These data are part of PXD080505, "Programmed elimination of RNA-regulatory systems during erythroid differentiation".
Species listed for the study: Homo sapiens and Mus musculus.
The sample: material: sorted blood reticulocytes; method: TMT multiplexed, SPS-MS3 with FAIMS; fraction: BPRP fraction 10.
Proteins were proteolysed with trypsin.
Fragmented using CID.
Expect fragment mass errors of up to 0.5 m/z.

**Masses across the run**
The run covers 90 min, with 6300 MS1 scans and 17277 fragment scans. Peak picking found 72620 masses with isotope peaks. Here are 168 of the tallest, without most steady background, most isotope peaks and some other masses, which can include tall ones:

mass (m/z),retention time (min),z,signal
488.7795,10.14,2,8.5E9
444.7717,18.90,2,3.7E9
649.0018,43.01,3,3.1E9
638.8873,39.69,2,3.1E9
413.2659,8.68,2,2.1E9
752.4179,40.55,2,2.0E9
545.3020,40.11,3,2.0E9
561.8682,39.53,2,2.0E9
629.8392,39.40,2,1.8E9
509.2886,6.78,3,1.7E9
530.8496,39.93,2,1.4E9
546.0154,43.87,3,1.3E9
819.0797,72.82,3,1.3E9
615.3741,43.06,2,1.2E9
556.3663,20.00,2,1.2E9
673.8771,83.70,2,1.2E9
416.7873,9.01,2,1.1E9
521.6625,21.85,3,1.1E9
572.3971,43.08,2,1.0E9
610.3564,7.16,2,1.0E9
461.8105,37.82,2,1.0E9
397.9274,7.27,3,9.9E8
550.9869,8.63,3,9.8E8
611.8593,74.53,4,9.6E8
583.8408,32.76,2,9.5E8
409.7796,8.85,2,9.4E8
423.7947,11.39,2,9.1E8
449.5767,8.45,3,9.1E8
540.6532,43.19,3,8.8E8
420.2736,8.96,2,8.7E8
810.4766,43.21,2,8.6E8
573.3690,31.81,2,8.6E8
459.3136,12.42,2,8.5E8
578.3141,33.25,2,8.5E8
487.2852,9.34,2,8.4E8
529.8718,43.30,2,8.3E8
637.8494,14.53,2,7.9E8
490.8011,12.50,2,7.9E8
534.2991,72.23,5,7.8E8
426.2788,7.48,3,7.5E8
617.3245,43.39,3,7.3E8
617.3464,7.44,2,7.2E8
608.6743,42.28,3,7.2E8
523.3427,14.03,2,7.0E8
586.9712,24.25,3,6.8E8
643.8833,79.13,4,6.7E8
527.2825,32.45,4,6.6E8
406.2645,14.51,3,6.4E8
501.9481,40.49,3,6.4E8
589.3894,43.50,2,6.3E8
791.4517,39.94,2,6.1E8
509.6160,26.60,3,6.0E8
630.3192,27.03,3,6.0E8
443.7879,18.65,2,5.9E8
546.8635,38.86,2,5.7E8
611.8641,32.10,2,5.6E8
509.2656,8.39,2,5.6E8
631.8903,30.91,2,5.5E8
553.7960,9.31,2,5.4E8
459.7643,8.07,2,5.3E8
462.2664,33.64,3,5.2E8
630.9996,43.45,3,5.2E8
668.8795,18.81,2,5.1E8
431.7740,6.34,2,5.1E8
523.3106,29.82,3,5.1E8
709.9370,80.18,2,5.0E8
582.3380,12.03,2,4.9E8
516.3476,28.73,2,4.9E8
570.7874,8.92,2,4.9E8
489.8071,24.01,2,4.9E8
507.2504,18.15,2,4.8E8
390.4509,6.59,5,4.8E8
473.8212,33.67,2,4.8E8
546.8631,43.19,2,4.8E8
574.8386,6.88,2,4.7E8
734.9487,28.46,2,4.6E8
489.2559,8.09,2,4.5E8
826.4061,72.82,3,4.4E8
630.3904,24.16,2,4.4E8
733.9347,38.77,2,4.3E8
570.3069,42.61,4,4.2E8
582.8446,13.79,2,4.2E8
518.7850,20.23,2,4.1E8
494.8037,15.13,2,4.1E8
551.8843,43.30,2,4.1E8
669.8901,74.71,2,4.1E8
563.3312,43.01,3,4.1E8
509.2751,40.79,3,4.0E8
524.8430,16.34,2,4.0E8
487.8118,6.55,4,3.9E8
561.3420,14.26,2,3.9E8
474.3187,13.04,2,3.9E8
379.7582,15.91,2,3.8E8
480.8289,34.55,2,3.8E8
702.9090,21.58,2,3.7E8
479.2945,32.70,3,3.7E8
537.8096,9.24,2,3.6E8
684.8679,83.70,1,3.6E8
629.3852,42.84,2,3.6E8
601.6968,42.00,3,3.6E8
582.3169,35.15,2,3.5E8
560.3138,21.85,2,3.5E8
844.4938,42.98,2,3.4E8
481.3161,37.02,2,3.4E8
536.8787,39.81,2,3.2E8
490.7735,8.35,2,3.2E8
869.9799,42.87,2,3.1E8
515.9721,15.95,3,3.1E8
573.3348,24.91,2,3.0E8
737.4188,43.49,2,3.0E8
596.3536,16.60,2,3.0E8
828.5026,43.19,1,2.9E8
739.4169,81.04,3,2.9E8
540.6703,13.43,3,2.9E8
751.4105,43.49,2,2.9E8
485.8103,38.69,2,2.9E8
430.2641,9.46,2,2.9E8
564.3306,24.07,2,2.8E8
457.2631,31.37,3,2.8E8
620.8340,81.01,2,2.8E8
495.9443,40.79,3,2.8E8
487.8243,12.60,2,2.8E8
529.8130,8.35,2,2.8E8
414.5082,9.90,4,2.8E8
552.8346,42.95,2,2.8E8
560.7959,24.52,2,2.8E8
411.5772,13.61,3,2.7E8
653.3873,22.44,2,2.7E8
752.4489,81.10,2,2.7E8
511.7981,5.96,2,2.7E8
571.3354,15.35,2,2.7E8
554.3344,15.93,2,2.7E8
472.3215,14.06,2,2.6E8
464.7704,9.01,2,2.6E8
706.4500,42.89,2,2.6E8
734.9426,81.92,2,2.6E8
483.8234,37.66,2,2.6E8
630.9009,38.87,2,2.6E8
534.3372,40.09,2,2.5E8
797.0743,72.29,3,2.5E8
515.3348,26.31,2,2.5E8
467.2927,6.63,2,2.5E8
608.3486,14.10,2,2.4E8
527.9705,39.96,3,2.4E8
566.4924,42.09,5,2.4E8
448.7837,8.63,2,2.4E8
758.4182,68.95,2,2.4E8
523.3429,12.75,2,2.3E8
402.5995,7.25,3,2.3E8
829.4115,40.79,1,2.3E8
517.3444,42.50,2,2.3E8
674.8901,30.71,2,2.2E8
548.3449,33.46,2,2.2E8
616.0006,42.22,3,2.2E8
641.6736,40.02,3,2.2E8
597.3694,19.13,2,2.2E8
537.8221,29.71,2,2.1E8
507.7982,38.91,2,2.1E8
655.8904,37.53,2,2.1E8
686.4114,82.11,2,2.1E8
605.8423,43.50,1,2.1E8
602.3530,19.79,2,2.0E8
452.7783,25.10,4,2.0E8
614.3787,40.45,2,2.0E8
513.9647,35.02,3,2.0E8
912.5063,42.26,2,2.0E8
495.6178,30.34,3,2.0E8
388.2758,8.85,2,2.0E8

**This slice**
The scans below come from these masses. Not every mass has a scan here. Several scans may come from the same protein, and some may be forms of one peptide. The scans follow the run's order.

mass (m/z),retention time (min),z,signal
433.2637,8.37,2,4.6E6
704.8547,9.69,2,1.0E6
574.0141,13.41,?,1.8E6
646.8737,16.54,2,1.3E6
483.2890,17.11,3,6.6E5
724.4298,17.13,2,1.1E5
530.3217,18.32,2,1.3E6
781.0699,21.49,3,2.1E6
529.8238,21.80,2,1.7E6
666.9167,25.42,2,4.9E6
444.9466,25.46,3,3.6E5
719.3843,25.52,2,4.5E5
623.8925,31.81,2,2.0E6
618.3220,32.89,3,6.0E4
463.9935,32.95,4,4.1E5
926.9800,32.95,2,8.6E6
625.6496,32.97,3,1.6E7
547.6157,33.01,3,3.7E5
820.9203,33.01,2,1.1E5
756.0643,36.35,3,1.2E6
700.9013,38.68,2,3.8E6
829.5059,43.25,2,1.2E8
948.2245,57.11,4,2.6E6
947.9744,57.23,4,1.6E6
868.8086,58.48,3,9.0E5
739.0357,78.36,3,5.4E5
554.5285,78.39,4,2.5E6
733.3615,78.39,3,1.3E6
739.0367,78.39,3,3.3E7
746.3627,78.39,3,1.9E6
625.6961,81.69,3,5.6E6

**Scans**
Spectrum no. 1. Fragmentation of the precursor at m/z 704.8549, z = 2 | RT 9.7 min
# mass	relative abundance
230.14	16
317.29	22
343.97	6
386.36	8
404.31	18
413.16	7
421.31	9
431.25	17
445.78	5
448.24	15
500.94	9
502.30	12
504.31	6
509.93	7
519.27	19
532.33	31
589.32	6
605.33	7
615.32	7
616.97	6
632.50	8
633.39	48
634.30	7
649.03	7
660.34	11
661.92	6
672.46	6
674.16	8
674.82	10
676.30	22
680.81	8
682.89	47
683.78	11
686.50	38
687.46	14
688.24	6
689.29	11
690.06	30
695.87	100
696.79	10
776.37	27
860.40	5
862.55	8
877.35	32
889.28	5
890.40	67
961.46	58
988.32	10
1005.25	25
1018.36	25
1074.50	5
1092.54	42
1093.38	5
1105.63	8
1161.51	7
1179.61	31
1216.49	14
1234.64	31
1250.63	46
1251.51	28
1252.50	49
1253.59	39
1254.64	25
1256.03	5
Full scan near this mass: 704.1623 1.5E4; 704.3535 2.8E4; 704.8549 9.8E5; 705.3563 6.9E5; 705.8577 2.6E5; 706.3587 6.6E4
Interpreted peaks: y4 (448.24), y5 (519.27), y7 (776.37), y8 (877.35), y9 (1005.25), y10 (1092.54), b1 (317.29), b2 (404.31), b3 (532.33), b4 (633.39), b6 (890.40), b7 (961.46), b8 (1018.36), b9 (1105.63), b10 (1234.64), y4-NH3 (431.25), y5-NH3 (502.30), y8-NH3 (860.40), y10-H2O (1074.50), b2-H2O (386.36), b4-H2O (615.32), b10-H2O (1216.49), a3 (504.31), a4 (605.33), a6 (862.55), precursor-H2O++ (695.87), b4 isotope (634.30), y10 isotope (1093.38)
ID: (tmt)-SSQTAWAGSER
Certainty: high
Could also be: n/a
Protein: Eukaryotic translation initiation factor 2 subunit 2 (Eif2s2, Q99L45)

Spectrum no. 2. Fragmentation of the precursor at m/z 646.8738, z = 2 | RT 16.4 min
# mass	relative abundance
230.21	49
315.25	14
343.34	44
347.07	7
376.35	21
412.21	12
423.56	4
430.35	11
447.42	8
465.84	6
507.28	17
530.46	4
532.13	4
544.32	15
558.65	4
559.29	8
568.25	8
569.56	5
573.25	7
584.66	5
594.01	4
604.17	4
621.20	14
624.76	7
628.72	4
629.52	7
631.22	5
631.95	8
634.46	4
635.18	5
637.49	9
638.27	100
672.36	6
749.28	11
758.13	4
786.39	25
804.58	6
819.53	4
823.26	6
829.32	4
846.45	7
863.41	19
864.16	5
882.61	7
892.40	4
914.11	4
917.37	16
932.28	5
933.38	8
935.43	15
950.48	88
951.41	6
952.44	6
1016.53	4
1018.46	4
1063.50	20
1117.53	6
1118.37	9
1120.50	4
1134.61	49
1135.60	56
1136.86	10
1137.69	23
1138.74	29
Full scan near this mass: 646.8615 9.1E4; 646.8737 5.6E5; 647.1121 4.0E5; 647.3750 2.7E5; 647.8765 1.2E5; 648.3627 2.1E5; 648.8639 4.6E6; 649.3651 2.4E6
Interpreted peaks: y1 (376.35), y2 (507.28), y3 (621.20), y4 (749.28), y5 (863.41), y6 (950.48), b1 (343.34), b2 (430.35), b3 (544.32), b4 (672.36), b5 (786.39), b6 (917.37), y5-NH3 (846.45), y6-NH3 (933.38), b2-H2O (412.21), a1 (315.25), precursor-H2O++ (638.27), y6 isotope (951.41)
ID: (tmt)-ISNQNMK(tmt)
Certainty: high
Could also be: n/a
Protein: E3 ubiquitin-protein ligase RNF213 (Rnf213, E9Q555)

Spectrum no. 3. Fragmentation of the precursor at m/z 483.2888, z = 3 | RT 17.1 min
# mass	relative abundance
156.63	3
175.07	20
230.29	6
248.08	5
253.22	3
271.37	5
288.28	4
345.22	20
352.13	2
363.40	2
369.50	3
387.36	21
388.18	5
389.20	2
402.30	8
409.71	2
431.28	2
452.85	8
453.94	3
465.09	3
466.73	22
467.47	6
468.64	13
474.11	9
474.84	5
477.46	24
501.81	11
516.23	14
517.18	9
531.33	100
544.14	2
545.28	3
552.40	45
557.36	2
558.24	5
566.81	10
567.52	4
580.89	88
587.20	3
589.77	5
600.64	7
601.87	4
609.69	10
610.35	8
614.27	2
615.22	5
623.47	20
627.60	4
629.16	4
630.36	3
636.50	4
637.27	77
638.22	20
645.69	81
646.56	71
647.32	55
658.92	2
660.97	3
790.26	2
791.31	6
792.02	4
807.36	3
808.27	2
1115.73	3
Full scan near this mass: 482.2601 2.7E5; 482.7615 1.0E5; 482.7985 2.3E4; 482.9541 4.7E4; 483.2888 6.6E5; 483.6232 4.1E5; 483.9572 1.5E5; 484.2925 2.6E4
Interpreted peaks: y1 (175.07), y2 (288.28), y3 (387.36), y4 (516.23), y6++ (501.81), y7++ (552.40), b1 (345.22), b3++ (402.30), b4++ (466.73), b5++ (531.33), b6++ (580.89), b7++ (637.27), precursor-H2O+++ (477.46), y3 isotope (388.18)
ID: (tmt)-DTK(tmt)EEVLR
Certainty: high
Could also be: n/a
Protein: tRNA (guanine(6)-N(2))-methyltransferase THUMP3 (Thumpd3, P97770)

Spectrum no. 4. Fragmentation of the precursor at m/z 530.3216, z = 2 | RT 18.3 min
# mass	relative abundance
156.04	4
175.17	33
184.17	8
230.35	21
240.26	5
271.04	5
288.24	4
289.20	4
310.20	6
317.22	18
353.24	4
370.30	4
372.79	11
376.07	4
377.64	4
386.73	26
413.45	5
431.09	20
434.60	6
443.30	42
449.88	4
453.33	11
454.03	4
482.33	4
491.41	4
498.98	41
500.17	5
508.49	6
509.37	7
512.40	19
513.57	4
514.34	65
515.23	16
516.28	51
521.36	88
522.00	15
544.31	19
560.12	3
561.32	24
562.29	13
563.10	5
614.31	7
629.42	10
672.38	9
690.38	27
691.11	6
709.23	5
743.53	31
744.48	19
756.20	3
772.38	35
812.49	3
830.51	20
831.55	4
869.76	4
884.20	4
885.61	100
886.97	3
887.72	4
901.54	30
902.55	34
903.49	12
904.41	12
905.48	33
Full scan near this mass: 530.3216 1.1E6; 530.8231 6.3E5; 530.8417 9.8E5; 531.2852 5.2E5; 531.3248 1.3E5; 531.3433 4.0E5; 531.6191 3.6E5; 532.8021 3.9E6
Interpreted peaks: y1 (175.17), y2 (288.24), y4 (516.28), y5 (629.42), y6 (743.53), b1 (317.22), b2 (431.09), b3 (544.31), b5 (772.38), b6 (885.61), y3-NH3 (370.30), precursor-H2O++ (521.36), y6 isotope (744.48)
ID: (tmt)-SNIEVLR
Certainty: low
Could also be: n/a
Protein: BPI fold-containing family C protein (BPIFC, Q8NFQ6, Homo sapiens), if the peptide is right

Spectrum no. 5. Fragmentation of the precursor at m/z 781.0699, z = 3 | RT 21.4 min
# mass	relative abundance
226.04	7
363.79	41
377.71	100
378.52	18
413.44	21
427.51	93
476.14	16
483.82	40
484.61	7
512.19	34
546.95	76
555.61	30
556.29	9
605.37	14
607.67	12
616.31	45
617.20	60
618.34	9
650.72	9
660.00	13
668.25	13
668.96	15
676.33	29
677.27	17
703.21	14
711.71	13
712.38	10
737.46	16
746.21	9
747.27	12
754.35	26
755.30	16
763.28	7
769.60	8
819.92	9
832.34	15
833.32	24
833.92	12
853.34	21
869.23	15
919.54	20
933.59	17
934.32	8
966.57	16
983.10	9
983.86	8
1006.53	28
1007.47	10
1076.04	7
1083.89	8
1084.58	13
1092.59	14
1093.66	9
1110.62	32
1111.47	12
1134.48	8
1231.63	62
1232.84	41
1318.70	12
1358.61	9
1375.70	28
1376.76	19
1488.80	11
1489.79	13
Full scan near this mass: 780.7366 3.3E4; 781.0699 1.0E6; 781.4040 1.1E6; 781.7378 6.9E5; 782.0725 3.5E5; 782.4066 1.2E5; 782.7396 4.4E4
Interpreted peaks: y4 (476.14), y5 (605.37), y6 (676.33), y8 (832.34), y9 (919.54), y11 (1134.48), y12 (1231.63), y12++ (616.31), y13 (1318.70), y13++ (660.00), y14 (1375.70), y15 (1488.80), b5 (754.35), b5++ (377.71), b6 (853.34), b6++ (427.51), b7 (966.57), b7++ (483.82), b8++ (512.19), b9 (1110.62), b11++ (668.25), b12++ (712.38), b15++ (833.32), b16++ (869.23), b17++ (933.59), b18++ (983.10), b20++ (1083.89), y14-NH3 (1358.61), b5-NH3 (737.46), b9-H2O (1092.59), b5 isotope (755.30), b9-H2O isotope (1093.66), b9 isotope (1111.47), y14 isotope (1376.76)
ID: (tmt)-TQTGHVLGSPQSSGVAEVSDR
Certainty: high
Could also be: n/a
Protein: E3 ubiquitin-protein ligase RNF213 (Rnf213, E9Q555)

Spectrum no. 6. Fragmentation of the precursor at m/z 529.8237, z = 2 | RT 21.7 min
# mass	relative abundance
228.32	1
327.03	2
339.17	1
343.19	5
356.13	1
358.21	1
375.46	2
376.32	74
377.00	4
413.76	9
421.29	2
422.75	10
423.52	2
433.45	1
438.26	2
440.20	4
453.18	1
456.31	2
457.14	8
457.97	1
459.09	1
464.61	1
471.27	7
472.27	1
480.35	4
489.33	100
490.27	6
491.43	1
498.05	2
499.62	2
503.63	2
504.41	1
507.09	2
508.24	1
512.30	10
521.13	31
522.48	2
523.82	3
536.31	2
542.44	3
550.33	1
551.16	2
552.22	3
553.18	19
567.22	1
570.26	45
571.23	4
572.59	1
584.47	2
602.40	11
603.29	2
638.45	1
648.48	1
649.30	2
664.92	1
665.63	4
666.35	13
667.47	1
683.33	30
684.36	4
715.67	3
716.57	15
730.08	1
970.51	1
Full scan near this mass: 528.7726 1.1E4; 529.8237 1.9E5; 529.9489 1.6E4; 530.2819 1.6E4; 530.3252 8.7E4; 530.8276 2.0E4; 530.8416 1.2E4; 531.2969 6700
Interpreted peaks: y1 (376.32), y2 (489.33), y3 (602.40), y4 (716.57), y5++ (422.75), y6++ (480.35), b3 (343.19), b4 (457.14), b5 (570.26), b6 (683.33), b4-NH3 (440.20), b5-H2O (552.22), b5-NH3 (553.18), b6-NH3 (666.35), precursor-H2O++ (521.13), b4 isotope (457.97), y2 isotope (490.27), b5 isotope (571.23), y3 isotope (603.29), b6-NH3 isotope (667.47), b6 isotope (684.36)
ID: VDQNLLK(tmt)
Certainty: high
Could also be: n/a
Protein: Thimet oligopeptidase (Thop1, Q8C1A5)

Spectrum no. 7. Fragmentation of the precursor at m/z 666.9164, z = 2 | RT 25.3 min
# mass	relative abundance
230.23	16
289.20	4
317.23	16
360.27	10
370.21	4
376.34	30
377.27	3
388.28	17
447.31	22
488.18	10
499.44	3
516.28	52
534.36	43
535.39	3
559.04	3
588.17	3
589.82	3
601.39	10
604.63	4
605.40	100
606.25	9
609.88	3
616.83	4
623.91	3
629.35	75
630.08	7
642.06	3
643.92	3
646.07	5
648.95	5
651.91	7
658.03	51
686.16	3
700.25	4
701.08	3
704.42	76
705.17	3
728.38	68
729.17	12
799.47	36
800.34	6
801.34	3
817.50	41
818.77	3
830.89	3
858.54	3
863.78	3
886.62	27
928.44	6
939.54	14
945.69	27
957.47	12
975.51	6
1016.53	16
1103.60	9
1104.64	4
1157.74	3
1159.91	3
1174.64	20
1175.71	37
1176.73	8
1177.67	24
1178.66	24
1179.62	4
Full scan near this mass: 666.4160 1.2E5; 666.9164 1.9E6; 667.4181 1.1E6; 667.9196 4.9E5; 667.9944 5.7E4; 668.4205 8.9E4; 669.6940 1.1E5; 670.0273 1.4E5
Interpreted peaks: y1 (376.34), y2 (447.31), y3 (534.36), y4 (605.40), y5 (704.42), y6 (817.50), y7 (945.69), y8 (1016.53), b1 (317.23), b2 (388.28), b3 (516.28), b4 (629.35), b5 (728.38), b6 (799.47), b7 (886.62), b8 (957.47), b2-H2O (370.21), b8-H2O (939.54), a1 (289.20), a2 (360.27), a3 (488.18), a4 (601.39), a7 (858.54), precursor-H2O++ (658.03), y1 isotope (377.27), y3 isotope (535.39), y4 isotope (606.25), b6 isotope (800.34)
ID: (tmt)-SAQLVASAK(tmt)
Certainty: high
Could also be: n/a
Protein: E3 ubiquitin-protein ligase RNF213 (Rnf213, E9Q555)

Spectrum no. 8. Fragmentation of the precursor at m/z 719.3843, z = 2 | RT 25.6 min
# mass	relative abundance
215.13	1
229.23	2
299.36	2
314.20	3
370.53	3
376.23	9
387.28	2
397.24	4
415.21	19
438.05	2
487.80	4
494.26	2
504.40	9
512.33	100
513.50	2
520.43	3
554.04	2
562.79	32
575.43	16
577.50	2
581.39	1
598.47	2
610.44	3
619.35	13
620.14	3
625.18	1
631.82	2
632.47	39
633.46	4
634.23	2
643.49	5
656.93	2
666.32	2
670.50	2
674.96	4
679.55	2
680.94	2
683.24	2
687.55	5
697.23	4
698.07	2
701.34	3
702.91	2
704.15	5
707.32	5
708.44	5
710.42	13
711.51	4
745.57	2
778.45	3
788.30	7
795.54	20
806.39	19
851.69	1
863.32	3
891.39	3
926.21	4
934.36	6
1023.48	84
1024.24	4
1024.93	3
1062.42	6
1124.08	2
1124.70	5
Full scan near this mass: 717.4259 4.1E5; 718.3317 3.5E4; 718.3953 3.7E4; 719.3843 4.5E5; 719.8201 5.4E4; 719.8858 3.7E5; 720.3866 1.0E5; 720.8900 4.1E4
Interpreted peaks: y1 (376.23), y2 (504.40), y3 (575.43), y4 (632.47), y5 (795.54), y7 (1023.48), y8 (1124.70), y8++ (562.79), y9++ (619.35), b3 (314.20), b4 (415.21), b5 (512.33), b6 (643.49), b7 (806.39), b8 (863.32), b9 (934.36), b10 (1062.42), b4-H2O (397.24), b7-H2O (788.30), precursor-H2O++ (710.42), b5 isotope (513.50), y4 isotope (633.46)
ID: AEITPMYGAQK(tmt)
Certainty: high
Could also be: n/a
Protein: Growth hormone-inducible transmembrane protein (Ghitm, Q91VC9)

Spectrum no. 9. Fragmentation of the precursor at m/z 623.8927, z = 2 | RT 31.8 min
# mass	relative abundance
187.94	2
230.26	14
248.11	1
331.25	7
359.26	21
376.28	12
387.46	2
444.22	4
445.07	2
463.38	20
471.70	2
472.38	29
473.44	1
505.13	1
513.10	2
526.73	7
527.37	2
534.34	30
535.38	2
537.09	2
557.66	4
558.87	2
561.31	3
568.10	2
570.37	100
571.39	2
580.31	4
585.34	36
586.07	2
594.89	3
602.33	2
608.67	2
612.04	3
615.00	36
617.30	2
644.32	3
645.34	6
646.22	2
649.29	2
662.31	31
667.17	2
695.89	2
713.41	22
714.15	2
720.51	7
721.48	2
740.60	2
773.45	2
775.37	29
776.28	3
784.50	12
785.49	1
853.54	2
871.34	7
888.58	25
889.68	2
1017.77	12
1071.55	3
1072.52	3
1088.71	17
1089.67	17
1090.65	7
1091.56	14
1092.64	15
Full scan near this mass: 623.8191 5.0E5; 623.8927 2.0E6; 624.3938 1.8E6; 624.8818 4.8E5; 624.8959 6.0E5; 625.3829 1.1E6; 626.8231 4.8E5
Interpreted peaks: y1 (376.28), y2 (463.38), y3 (534.34), y4 (662.31), y5 (775.37), y6 (888.58), b2 (472.38), b3 (585.34), b4 (713.41), b5 (784.50), y4-H2O (644.32), y4-NH3 (645.34), b6-H2O (853.54), a1 (331.25), a2 (444.22), b1 or y1-NH3 (359.26), precursor-H2O++ (615.00), b2 isotope (473.44), y3 isotope (535.38), y4-NH3 isotope (646.22), y5 isotope (776.28), b5 isotope (785.49), y6 isotope (889.68)
ID: (tmt)-ELLQASK(tmt)
Certainty: high
Could also be: n/a
Protein: Centrosome-associated protein CEP250 (Cep250, Q60952)

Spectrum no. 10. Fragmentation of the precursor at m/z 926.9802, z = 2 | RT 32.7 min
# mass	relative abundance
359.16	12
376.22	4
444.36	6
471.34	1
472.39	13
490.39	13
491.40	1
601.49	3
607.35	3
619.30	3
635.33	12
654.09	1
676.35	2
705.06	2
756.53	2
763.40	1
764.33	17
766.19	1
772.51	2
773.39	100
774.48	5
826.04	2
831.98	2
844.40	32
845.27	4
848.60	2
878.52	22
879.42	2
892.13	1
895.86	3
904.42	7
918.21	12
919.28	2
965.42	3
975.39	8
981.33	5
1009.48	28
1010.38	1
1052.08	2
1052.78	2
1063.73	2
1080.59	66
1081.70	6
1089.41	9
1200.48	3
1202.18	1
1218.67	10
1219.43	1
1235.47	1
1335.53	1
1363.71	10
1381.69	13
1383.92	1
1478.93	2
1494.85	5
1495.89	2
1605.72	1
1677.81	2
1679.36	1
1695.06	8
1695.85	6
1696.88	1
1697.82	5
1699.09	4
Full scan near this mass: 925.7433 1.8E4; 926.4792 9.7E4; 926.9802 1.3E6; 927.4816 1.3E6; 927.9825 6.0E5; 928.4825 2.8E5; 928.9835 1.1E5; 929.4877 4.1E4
Interpreted peaks: y1 (376.22), y2 (490.39), y3 (619.30), y4 (676.35), y5 (773.39), y6 (844.40), y7 (975.39), y8 (1089.41), y9 (1218.67), y10 (1381.69), y11 (1494.85), b1 (359.16), b2 (472.39), b3 (635.33), b4 (764.33), b5 (878.52), b6 (1009.48), b7 (1080.59), b10 (1363.71), y9-H2O (1200.48), a2 (444.36), a3 (607.35), precursor-H2O++ (918.21), y2 isotope (491.40), y5 isotope (774.48), y6 isotope (845.27), b5 isotope (879.42), b6 isotope (1010.38), b7 isotope (1081.70), y11 isotope (1495.89)
ID: (tmt)-EIYENMAPGENK(tmt)
Certainty: high
Could also be: n/a
Protein: 26S proteasome non-ATPase regulatory subunit 2 (Psmd2, Q8VDM4)

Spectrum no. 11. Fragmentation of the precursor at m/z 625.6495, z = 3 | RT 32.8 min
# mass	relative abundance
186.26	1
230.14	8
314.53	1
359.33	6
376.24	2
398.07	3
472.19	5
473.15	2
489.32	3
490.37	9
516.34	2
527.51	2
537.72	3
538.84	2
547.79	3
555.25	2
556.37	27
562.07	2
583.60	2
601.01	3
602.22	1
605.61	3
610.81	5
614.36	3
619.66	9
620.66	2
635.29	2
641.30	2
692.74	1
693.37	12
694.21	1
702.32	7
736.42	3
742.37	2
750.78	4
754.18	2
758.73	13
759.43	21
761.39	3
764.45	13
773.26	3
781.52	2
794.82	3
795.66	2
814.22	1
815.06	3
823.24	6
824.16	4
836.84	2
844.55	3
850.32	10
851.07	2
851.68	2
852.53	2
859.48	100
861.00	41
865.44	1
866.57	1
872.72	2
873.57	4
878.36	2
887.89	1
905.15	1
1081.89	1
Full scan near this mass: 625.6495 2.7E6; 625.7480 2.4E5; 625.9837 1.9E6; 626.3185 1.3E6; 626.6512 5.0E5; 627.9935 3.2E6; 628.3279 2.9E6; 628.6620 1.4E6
Interpreted peaks: no ion series assigned
ID: unidentified

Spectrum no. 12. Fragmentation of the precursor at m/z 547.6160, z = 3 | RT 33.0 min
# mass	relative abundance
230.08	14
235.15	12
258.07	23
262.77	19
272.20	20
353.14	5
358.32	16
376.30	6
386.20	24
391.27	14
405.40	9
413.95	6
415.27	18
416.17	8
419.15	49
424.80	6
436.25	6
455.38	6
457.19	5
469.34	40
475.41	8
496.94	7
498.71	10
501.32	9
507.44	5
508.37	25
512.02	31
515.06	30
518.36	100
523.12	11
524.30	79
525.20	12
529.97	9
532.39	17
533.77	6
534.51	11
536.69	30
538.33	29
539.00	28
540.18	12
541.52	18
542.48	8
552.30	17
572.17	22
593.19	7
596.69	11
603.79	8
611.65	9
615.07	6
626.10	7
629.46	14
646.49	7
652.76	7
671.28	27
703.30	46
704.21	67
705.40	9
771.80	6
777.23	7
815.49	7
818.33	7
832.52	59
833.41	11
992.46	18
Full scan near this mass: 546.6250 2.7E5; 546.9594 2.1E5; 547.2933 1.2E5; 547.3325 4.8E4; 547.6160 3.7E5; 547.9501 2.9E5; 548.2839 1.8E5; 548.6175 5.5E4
Interpreted peaks: y2 (272.20), y3 (419.15), y4 (518.36), y5 (704.21), y6 (832.52), y7 (992.46), y7++ (496.94), b1 (358.32), b2 (415.27), b3 (552.30), b5++ (405.40), b6++ (469.34), y4-NH3 (501.32), y6-NH3 (815.49), a3 (524.30), y5 isotope (705.40), y6 isotope (833.41)
ID: (tmt)-QGHPC(cam)QWVFPR
Certainty: high
Could also be: n/a
Protein: E3 ubiquitin-protein ligase RNF213 (Rnf213, E9Q555)

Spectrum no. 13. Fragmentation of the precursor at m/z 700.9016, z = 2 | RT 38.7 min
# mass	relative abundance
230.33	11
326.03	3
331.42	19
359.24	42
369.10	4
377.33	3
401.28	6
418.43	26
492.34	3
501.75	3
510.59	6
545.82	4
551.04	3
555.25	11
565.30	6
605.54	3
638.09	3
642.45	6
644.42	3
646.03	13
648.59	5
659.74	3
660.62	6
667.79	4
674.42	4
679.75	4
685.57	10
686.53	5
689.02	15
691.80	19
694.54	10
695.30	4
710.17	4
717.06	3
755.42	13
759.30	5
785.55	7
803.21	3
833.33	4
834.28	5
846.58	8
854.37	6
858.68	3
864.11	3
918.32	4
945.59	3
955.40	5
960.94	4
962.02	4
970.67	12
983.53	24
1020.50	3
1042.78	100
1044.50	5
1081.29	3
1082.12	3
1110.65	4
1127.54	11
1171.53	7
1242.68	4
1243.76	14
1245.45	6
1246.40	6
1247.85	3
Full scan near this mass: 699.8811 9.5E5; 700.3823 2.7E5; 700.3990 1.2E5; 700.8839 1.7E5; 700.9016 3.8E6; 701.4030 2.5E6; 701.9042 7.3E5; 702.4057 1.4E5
Interpreted peaks: y4 (418.43), y7 (759.30), y8 (846.58), y9 (945.59), y10 (1042.78), b1 (359.24), b3 (555.25), b4 (642.45), b5 (755.42), b6 (854.37), b7 (983.53), b9 (1127.54), y4-NH3 (401.28), y3 or a1 (331.42), precursor-H2O++ (691.80)
ID: (tmt)-EPVSLVESGVR
Certainty: high
Could also be: n/a
Protein: tRNA (guanine(6)-N(2))-methyltransferase THUMP3 (Thumpd3, P97770)

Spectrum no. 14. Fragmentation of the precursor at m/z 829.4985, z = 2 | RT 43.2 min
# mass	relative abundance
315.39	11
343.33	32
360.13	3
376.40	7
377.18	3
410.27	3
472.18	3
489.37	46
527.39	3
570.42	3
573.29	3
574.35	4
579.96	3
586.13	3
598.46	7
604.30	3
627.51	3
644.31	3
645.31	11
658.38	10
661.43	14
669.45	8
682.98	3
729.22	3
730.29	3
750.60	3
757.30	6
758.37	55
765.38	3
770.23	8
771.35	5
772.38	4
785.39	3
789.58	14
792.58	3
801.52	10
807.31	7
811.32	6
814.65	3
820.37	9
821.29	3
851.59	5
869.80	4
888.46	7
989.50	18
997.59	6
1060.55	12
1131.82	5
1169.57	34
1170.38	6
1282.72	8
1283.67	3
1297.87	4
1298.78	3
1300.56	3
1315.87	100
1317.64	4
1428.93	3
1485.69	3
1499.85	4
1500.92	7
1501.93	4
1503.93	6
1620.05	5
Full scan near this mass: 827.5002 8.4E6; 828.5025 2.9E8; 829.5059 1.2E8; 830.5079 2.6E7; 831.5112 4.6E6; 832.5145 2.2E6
Interpreted peaks: y1 (376.40), y2 (489.37), y3 (604.30), y4 (661.43), y5 (789.58), y6 (888.46), y7 (989.50), y8 (1060.55), y9 (1131.82), y11 (1315.87), y11++ (658.38), b1 (343.33), b3 (527.39), b4 (598.46), b5 (669.45), b8 (997.59), b10 (1169.57), b11 (1282.72), y4-NH3 (644.31), y11-H2O (1297.87), b7-H2O (851.59), a1 (315.39), a4 (570.42), precursor-H2O++ (820.37), b10 isotope (1170.38), b11 isotope (1283.67)
ID: (tmt)-LPSAATVQGDLK(tmt)
Certainty: high
Could also be: n/a
Protein: E3 ubiquitin-protein ligase RNF213 (Rnf213, E9Q555)

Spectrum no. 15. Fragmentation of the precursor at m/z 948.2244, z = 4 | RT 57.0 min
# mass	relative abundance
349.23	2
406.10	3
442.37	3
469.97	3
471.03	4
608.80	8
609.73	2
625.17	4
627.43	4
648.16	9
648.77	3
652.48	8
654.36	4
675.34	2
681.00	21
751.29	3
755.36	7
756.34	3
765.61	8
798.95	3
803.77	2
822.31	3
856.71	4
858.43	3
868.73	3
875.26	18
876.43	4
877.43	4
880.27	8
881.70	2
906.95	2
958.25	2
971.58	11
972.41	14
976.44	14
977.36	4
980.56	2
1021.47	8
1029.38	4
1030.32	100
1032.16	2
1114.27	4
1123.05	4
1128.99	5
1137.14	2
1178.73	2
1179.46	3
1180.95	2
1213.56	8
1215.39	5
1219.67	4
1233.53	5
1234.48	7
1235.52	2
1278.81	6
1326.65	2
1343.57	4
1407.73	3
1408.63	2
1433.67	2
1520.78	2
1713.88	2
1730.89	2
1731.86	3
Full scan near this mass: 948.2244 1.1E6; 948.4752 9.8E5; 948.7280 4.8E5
Interpreted peaks: y4 (406.10), y8 (875.26), y9 (976.44), y11 (1233.53), y13 (1433.67), y14 (1520.78), y16 (1730.89), b7++ (608.80), b8++ (652.48), b10++ (765.61), b15++ (980.56), b16++ (1030.32), b19++ (1178.73), b21++ (1278.81), y8-NH3 (858.43), b15-H2O++ (971.58), y8 isotope (876.43), y9 isotope (977.36), y16 isotope (1731.86)
ID: (tmt)-K(tmt)SSVDIQSPEGGDNSVPLSSIEQTPNEESSNV isolated at M+1
Certainty: fairly high
Could also be: n/a
Protein: Glycophorin-A (Gypa, P14220)

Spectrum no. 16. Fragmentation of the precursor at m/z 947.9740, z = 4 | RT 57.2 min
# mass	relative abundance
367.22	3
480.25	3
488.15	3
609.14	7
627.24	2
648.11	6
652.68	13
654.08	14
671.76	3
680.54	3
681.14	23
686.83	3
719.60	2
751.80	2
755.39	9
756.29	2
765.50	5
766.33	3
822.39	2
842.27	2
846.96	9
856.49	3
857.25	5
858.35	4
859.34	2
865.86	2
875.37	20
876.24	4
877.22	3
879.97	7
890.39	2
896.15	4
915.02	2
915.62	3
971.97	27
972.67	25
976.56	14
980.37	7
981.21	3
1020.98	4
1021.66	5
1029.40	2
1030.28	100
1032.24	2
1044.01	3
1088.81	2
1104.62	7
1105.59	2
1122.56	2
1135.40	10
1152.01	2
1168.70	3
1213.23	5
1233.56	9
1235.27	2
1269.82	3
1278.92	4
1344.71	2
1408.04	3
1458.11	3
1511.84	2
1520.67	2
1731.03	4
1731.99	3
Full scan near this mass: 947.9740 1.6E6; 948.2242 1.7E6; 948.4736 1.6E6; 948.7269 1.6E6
Interpreted peaks: y8 (875.37), y9 (976.56), y10 (1104.62), y11 (1233.56), y14 (1520.67), b6 (1088.81), b7++ (609.14), b8++ (652.68), b10++ (765.50), b16++ (1030.28), b18++ (1135.40), b21++ (1278.92), b24++ (1458.11), b20-H2O++ (1213.23), b21-H2O++ (1269.82), y8 isotope (876.24), y10 isotope (1105.59)
ID: (tmt)-K(tmt)SSVDIQSPEGGDNSVPLSSIEQTPNEESSNV
Certainty: fairly high
Could also be: n/a
Protein: Glycophorin-A (Gypa, P14220)

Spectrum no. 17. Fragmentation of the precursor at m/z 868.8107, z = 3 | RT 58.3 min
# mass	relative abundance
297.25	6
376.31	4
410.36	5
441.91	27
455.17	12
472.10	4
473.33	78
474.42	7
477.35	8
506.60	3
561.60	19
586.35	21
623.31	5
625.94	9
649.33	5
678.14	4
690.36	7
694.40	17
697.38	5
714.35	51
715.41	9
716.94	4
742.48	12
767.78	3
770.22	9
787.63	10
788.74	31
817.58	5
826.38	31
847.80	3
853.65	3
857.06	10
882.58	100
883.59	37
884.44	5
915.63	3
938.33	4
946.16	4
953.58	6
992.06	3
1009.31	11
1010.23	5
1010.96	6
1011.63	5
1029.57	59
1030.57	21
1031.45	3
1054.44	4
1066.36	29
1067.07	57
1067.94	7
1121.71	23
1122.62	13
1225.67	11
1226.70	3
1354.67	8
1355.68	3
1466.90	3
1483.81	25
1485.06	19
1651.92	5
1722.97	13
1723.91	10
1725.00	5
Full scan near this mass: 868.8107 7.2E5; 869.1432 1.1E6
Interpreted peaks: y1 (376.31), y2 (473.33), y6 (882.58), y6++ (441.91), y7 (953.58), y7++ (477.35), y9 (1121.71), y9++ (561.60), y10++ (625.94), y11++ (690.36), y13++ (788.74), b7 (1029.57), b9 (1225.67), b10 (1354.67), b10++ (678.14), b11 (1483.81), b11++ (742.48), b13 (1651.92), b13++ (826.38), b14 (1722.97), b18++ (1066.36), b13-H2O++ (817.58), b3 or y3 (586.35), b4 or y4 (714.35), y2 isotope (474.42), y6 isotope (883.59), b7 isotope (1030.57), y9 isotope (1122.62), b9 isotope (1226.70), b10 isotope (1355.68), b14 isotope (1723.91)
ID: (tmt)-EVQQPSMPVEEPAAPAQLPK(tmt)
Certainty: high
Could also be: n/a
Protein: Hematopoietic lineage cell-specific protein (Hcls1, P49710)

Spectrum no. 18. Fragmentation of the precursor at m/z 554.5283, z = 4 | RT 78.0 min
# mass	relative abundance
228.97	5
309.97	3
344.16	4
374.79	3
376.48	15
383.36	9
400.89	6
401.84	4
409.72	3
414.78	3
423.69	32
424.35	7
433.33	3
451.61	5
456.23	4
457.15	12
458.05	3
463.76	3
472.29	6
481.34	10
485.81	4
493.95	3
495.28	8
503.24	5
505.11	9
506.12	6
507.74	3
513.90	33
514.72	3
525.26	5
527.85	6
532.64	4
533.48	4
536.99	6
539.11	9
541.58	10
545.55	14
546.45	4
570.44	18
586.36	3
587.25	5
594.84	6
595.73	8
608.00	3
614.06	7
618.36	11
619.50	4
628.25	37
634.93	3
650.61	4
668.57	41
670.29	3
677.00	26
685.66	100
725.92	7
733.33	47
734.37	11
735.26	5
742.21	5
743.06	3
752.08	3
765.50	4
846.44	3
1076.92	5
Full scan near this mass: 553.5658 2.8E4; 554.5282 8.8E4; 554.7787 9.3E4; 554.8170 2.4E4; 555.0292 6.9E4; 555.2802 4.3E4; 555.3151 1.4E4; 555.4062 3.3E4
Interpreted peaks: y1 (376.48), y4 (765.50), y4++ (383.36), y5++ (457.15), y6++ (513.90), y7++ (570.44), y8++ (628.25), y9++ (685.66), b3 (503.24), b5 (733.33), b6 (846.44), b6++ (423.69), b7++ (481.34), b8++ (539.11), b9++ (595.73), b11++ (725.92), y3 or b4 (618.36), b5 isotope (734.37)
ID: (tmt)-DASDDLDDLNFFNQK(tmt)
Certainty: high
Could also be: n/a
Protein: Eukaryotic translation initiation factor 2 subunit 2 (Eif2s2, Q99L45)

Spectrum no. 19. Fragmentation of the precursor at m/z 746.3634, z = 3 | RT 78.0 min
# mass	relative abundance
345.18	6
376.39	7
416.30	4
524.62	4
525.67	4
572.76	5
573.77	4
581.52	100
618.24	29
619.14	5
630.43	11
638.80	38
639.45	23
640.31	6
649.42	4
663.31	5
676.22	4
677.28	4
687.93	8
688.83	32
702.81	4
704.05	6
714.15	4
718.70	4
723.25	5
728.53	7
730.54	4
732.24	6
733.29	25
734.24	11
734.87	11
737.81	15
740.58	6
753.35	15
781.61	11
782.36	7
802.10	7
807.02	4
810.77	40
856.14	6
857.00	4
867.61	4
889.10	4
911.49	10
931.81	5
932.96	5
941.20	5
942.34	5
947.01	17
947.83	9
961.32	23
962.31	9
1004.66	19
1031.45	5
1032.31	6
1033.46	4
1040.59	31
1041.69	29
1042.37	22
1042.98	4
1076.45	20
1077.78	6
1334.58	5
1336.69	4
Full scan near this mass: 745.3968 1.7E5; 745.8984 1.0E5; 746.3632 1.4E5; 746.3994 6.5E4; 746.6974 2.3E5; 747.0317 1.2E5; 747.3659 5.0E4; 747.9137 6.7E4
Interpreted peaks: no ion series assigned
ID: no confident match

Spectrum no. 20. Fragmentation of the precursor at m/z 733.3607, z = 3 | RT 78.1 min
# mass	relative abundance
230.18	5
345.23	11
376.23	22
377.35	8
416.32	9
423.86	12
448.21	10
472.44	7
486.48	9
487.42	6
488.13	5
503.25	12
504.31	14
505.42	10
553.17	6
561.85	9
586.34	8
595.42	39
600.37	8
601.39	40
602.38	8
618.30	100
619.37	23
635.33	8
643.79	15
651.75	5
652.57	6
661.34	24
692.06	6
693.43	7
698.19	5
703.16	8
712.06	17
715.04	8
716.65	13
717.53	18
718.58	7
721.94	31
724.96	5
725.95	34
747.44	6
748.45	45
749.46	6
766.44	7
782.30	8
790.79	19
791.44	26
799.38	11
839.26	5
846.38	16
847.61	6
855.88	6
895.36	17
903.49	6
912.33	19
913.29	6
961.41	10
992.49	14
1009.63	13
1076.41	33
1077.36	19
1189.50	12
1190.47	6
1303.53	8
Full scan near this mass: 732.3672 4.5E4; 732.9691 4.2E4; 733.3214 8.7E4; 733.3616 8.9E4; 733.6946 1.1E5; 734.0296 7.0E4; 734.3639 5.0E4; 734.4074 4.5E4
Compared with scan 18, the neutral mass is about 17.02 Da lighter. Recurring here: scan 18's b3, b6, b6++, b9++, b11++ and y1. Moved by the same mass, divided by the ion's charge: scan 18's y4 to 748.45, y5++ to 448.21, y7++ to 561.85.
Interpreted peaks: y1 (376.23), y2 (504.31), y3 (601.39), y4 (748.45), y5 (895.36), y5++ (448.21), y6 (1009.63), y7++ (561.85), b1 (345.23), b2 (416.32), b3 (503.25), b4 (618.30), b6 (846.38), b6++ (423.86), b7 (961.41), b8 (1076.41), b9 (1189.50), b9++ (595.42), b10 (1303.53), b10++ (652.57), b11++ (725.95), b12++ (799.38), b14++ (912.33), y6-NH3 (992.49), b9-H2O++ (586.34), b10-H2O++ or b10-NH3++ (643.79), y11++ or b12-H2O++ (790.79), y1 isotope (377.35), y3 isotope (602.38), y4 isotope (749.46), b8 isotope (1077.36), b9 isotope (1190.47)
ID: (tmt)-DASDDLDDLNFFN(-nh3)QK(tmt)
Certainty: medium
Could also be: n/a
Protein: Eukaryotic translation initiation factor 2 subunit 2 (Eif2s2, Q99L45), if the peptide is right

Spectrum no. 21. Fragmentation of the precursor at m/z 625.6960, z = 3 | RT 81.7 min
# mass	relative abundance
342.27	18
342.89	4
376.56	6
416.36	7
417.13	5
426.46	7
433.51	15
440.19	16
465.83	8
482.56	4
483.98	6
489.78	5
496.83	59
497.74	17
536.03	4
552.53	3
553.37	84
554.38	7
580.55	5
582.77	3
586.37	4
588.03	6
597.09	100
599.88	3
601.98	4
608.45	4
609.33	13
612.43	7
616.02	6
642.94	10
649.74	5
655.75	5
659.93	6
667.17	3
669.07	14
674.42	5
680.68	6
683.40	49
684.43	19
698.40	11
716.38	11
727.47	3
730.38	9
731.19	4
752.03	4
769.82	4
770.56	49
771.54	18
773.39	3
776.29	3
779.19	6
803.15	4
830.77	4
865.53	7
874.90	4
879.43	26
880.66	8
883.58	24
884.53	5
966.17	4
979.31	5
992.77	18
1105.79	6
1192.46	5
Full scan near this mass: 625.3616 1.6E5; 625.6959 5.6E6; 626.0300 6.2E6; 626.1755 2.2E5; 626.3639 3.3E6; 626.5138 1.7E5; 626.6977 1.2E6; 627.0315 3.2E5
Interpreted peaks: y3 (416.36), y5 (586.37), y6 (683.40), y6++ (342.27), y7 (770.56), y8 (883.58), y10++ (580.55), y12++ (674.42), b5 (716.38), b6 (879.43), b7++ (496.83), b8++ (553.37), b9++ (597.09), b12++ (730.38), y8-H2O (865.53), y8-H2O++ (433.51), b5-H2O (698.40), b2-NH3 or b6++ (440.19), y6 isotope (684.43), y7 isotope (771.54), y8 isotope (884.53)
ID: (tmt)-INAGMYILSPAVLQR
Certainty: high
Could also be: n/a
Protein: Mannose-1-phosphate guanylyltransferase catalytic subunit beta (Gmppb, Q8BTZ7)

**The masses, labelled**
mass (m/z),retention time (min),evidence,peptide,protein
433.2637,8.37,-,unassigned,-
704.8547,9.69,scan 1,(tmt)-SSQTAWAGSER,Eif2s2
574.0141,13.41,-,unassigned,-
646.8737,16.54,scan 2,(tmt)-ISNQNMK(tmt),Rnf213
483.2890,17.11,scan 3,(tmt)-DTK(tmt)EEVLR,Thumpd3
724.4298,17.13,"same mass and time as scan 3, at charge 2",(tmt)-DTK(tmt)EEVLR,Thumpd3
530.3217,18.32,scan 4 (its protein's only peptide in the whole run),(tmt)-SNIEVLR (uncertain),"BPIFC, if the peptide is right (rests on one peptide)"
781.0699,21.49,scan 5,(tmt)-TQTGHVLGSPQSSGVAEVSDR,Rnf213
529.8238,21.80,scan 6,VDQNLLK(tmt),Thop1
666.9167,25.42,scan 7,(tmt)-SAQLVASAK(tmt),Rnf213
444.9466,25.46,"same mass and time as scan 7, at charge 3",(tmt)-SAQLVASAK(tmt),Rnf213
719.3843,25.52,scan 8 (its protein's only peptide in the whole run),AEITPMYGAQK(tmt),Ghitm (rests on one peptide)
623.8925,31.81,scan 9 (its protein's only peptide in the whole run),(tmt)-ELLQASK(tmt),Cep250 (rests on one peptide)
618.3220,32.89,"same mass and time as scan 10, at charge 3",(tmt)-EIYENMAPGENK(tmt),Psmd2
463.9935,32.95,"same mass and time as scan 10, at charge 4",(tmt)-EIYENMAPGENK(tmt),Psmd2
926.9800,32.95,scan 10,(tmt)-EIYENMAPGENK(tmt),Psmd2
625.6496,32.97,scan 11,unassigned,-
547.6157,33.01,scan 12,(tmt)-QGHPC(cam)QWVFPR,Rnf213
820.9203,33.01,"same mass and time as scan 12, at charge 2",(tmt)-QGHPC(cam)QWVFPR,Rnf213
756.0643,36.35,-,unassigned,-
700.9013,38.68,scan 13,(tmt)-EPVSLVESGVR,Thumpd3
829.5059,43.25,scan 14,(tmt)-LPSAATVQGDLK(tmt),Rnf213
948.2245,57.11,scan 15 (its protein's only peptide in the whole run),(tmt)-K(tmt)SSVDIQSPEGGDNSVPLSSIEQTPNEESSNV isolated at M+1,Gypa (rests on one peptide)
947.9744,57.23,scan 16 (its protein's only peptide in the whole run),(tmt)-K(tmt)SSVDIQSPEGGDNSVPLSSIEQTPNEESSNV,Gypa (rests on one peptide)
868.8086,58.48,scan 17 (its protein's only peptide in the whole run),(tmt)-EVQQPSMPVEEPAAPAQLPK(tmt),Hcls1 (rests on one peptide)
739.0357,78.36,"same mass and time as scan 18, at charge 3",(tmt)-DASDDLDDLNFFNQK(tmt),Eif2s2
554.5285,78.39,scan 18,(tmt)-DASDDLDDLNFFNQK(tmt),Eif2s2
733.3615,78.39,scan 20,(tmt)-DASDDLDDLNFFN(-nh3)QK(tmt) (uncertain),"Eif2s2, if the peptide is right"
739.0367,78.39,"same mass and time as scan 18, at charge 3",(tmt)-DASDDLDDLNFFNQK(tmt),Eif2s2
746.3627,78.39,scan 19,unassigned,-
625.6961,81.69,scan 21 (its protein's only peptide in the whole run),(tmt)-INAGMYILSPAVLQR,Gmppb (rests on one peptide)

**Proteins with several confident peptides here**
- Scans 1 and 18: 2 peptides of Eukaryotic translation initiation factor 2 subunit 2 (Eif2s2, Q99L45). These scans cover residues 65-79 and 160-170 of its 331 residues. Scan 20 may belong here too.
- Scans 2, 5, 7, 12 and 14: 5 peptides of E3 ubiquitin-protein ligase RNF213 (Rnf213, E9Q555). These scans cover residues 25-36, 778-784, 3346-3354, 4247-4257 and 4499-4519 of its 5148 residues.
- Scans 3 and 13: 2 peptides of tRNA (guanine(6)-N(2))-methyltransferase THUMP3 (Thumpd3, P97770). These scans cover residues 22-32 and 110-117 of its 505 residues.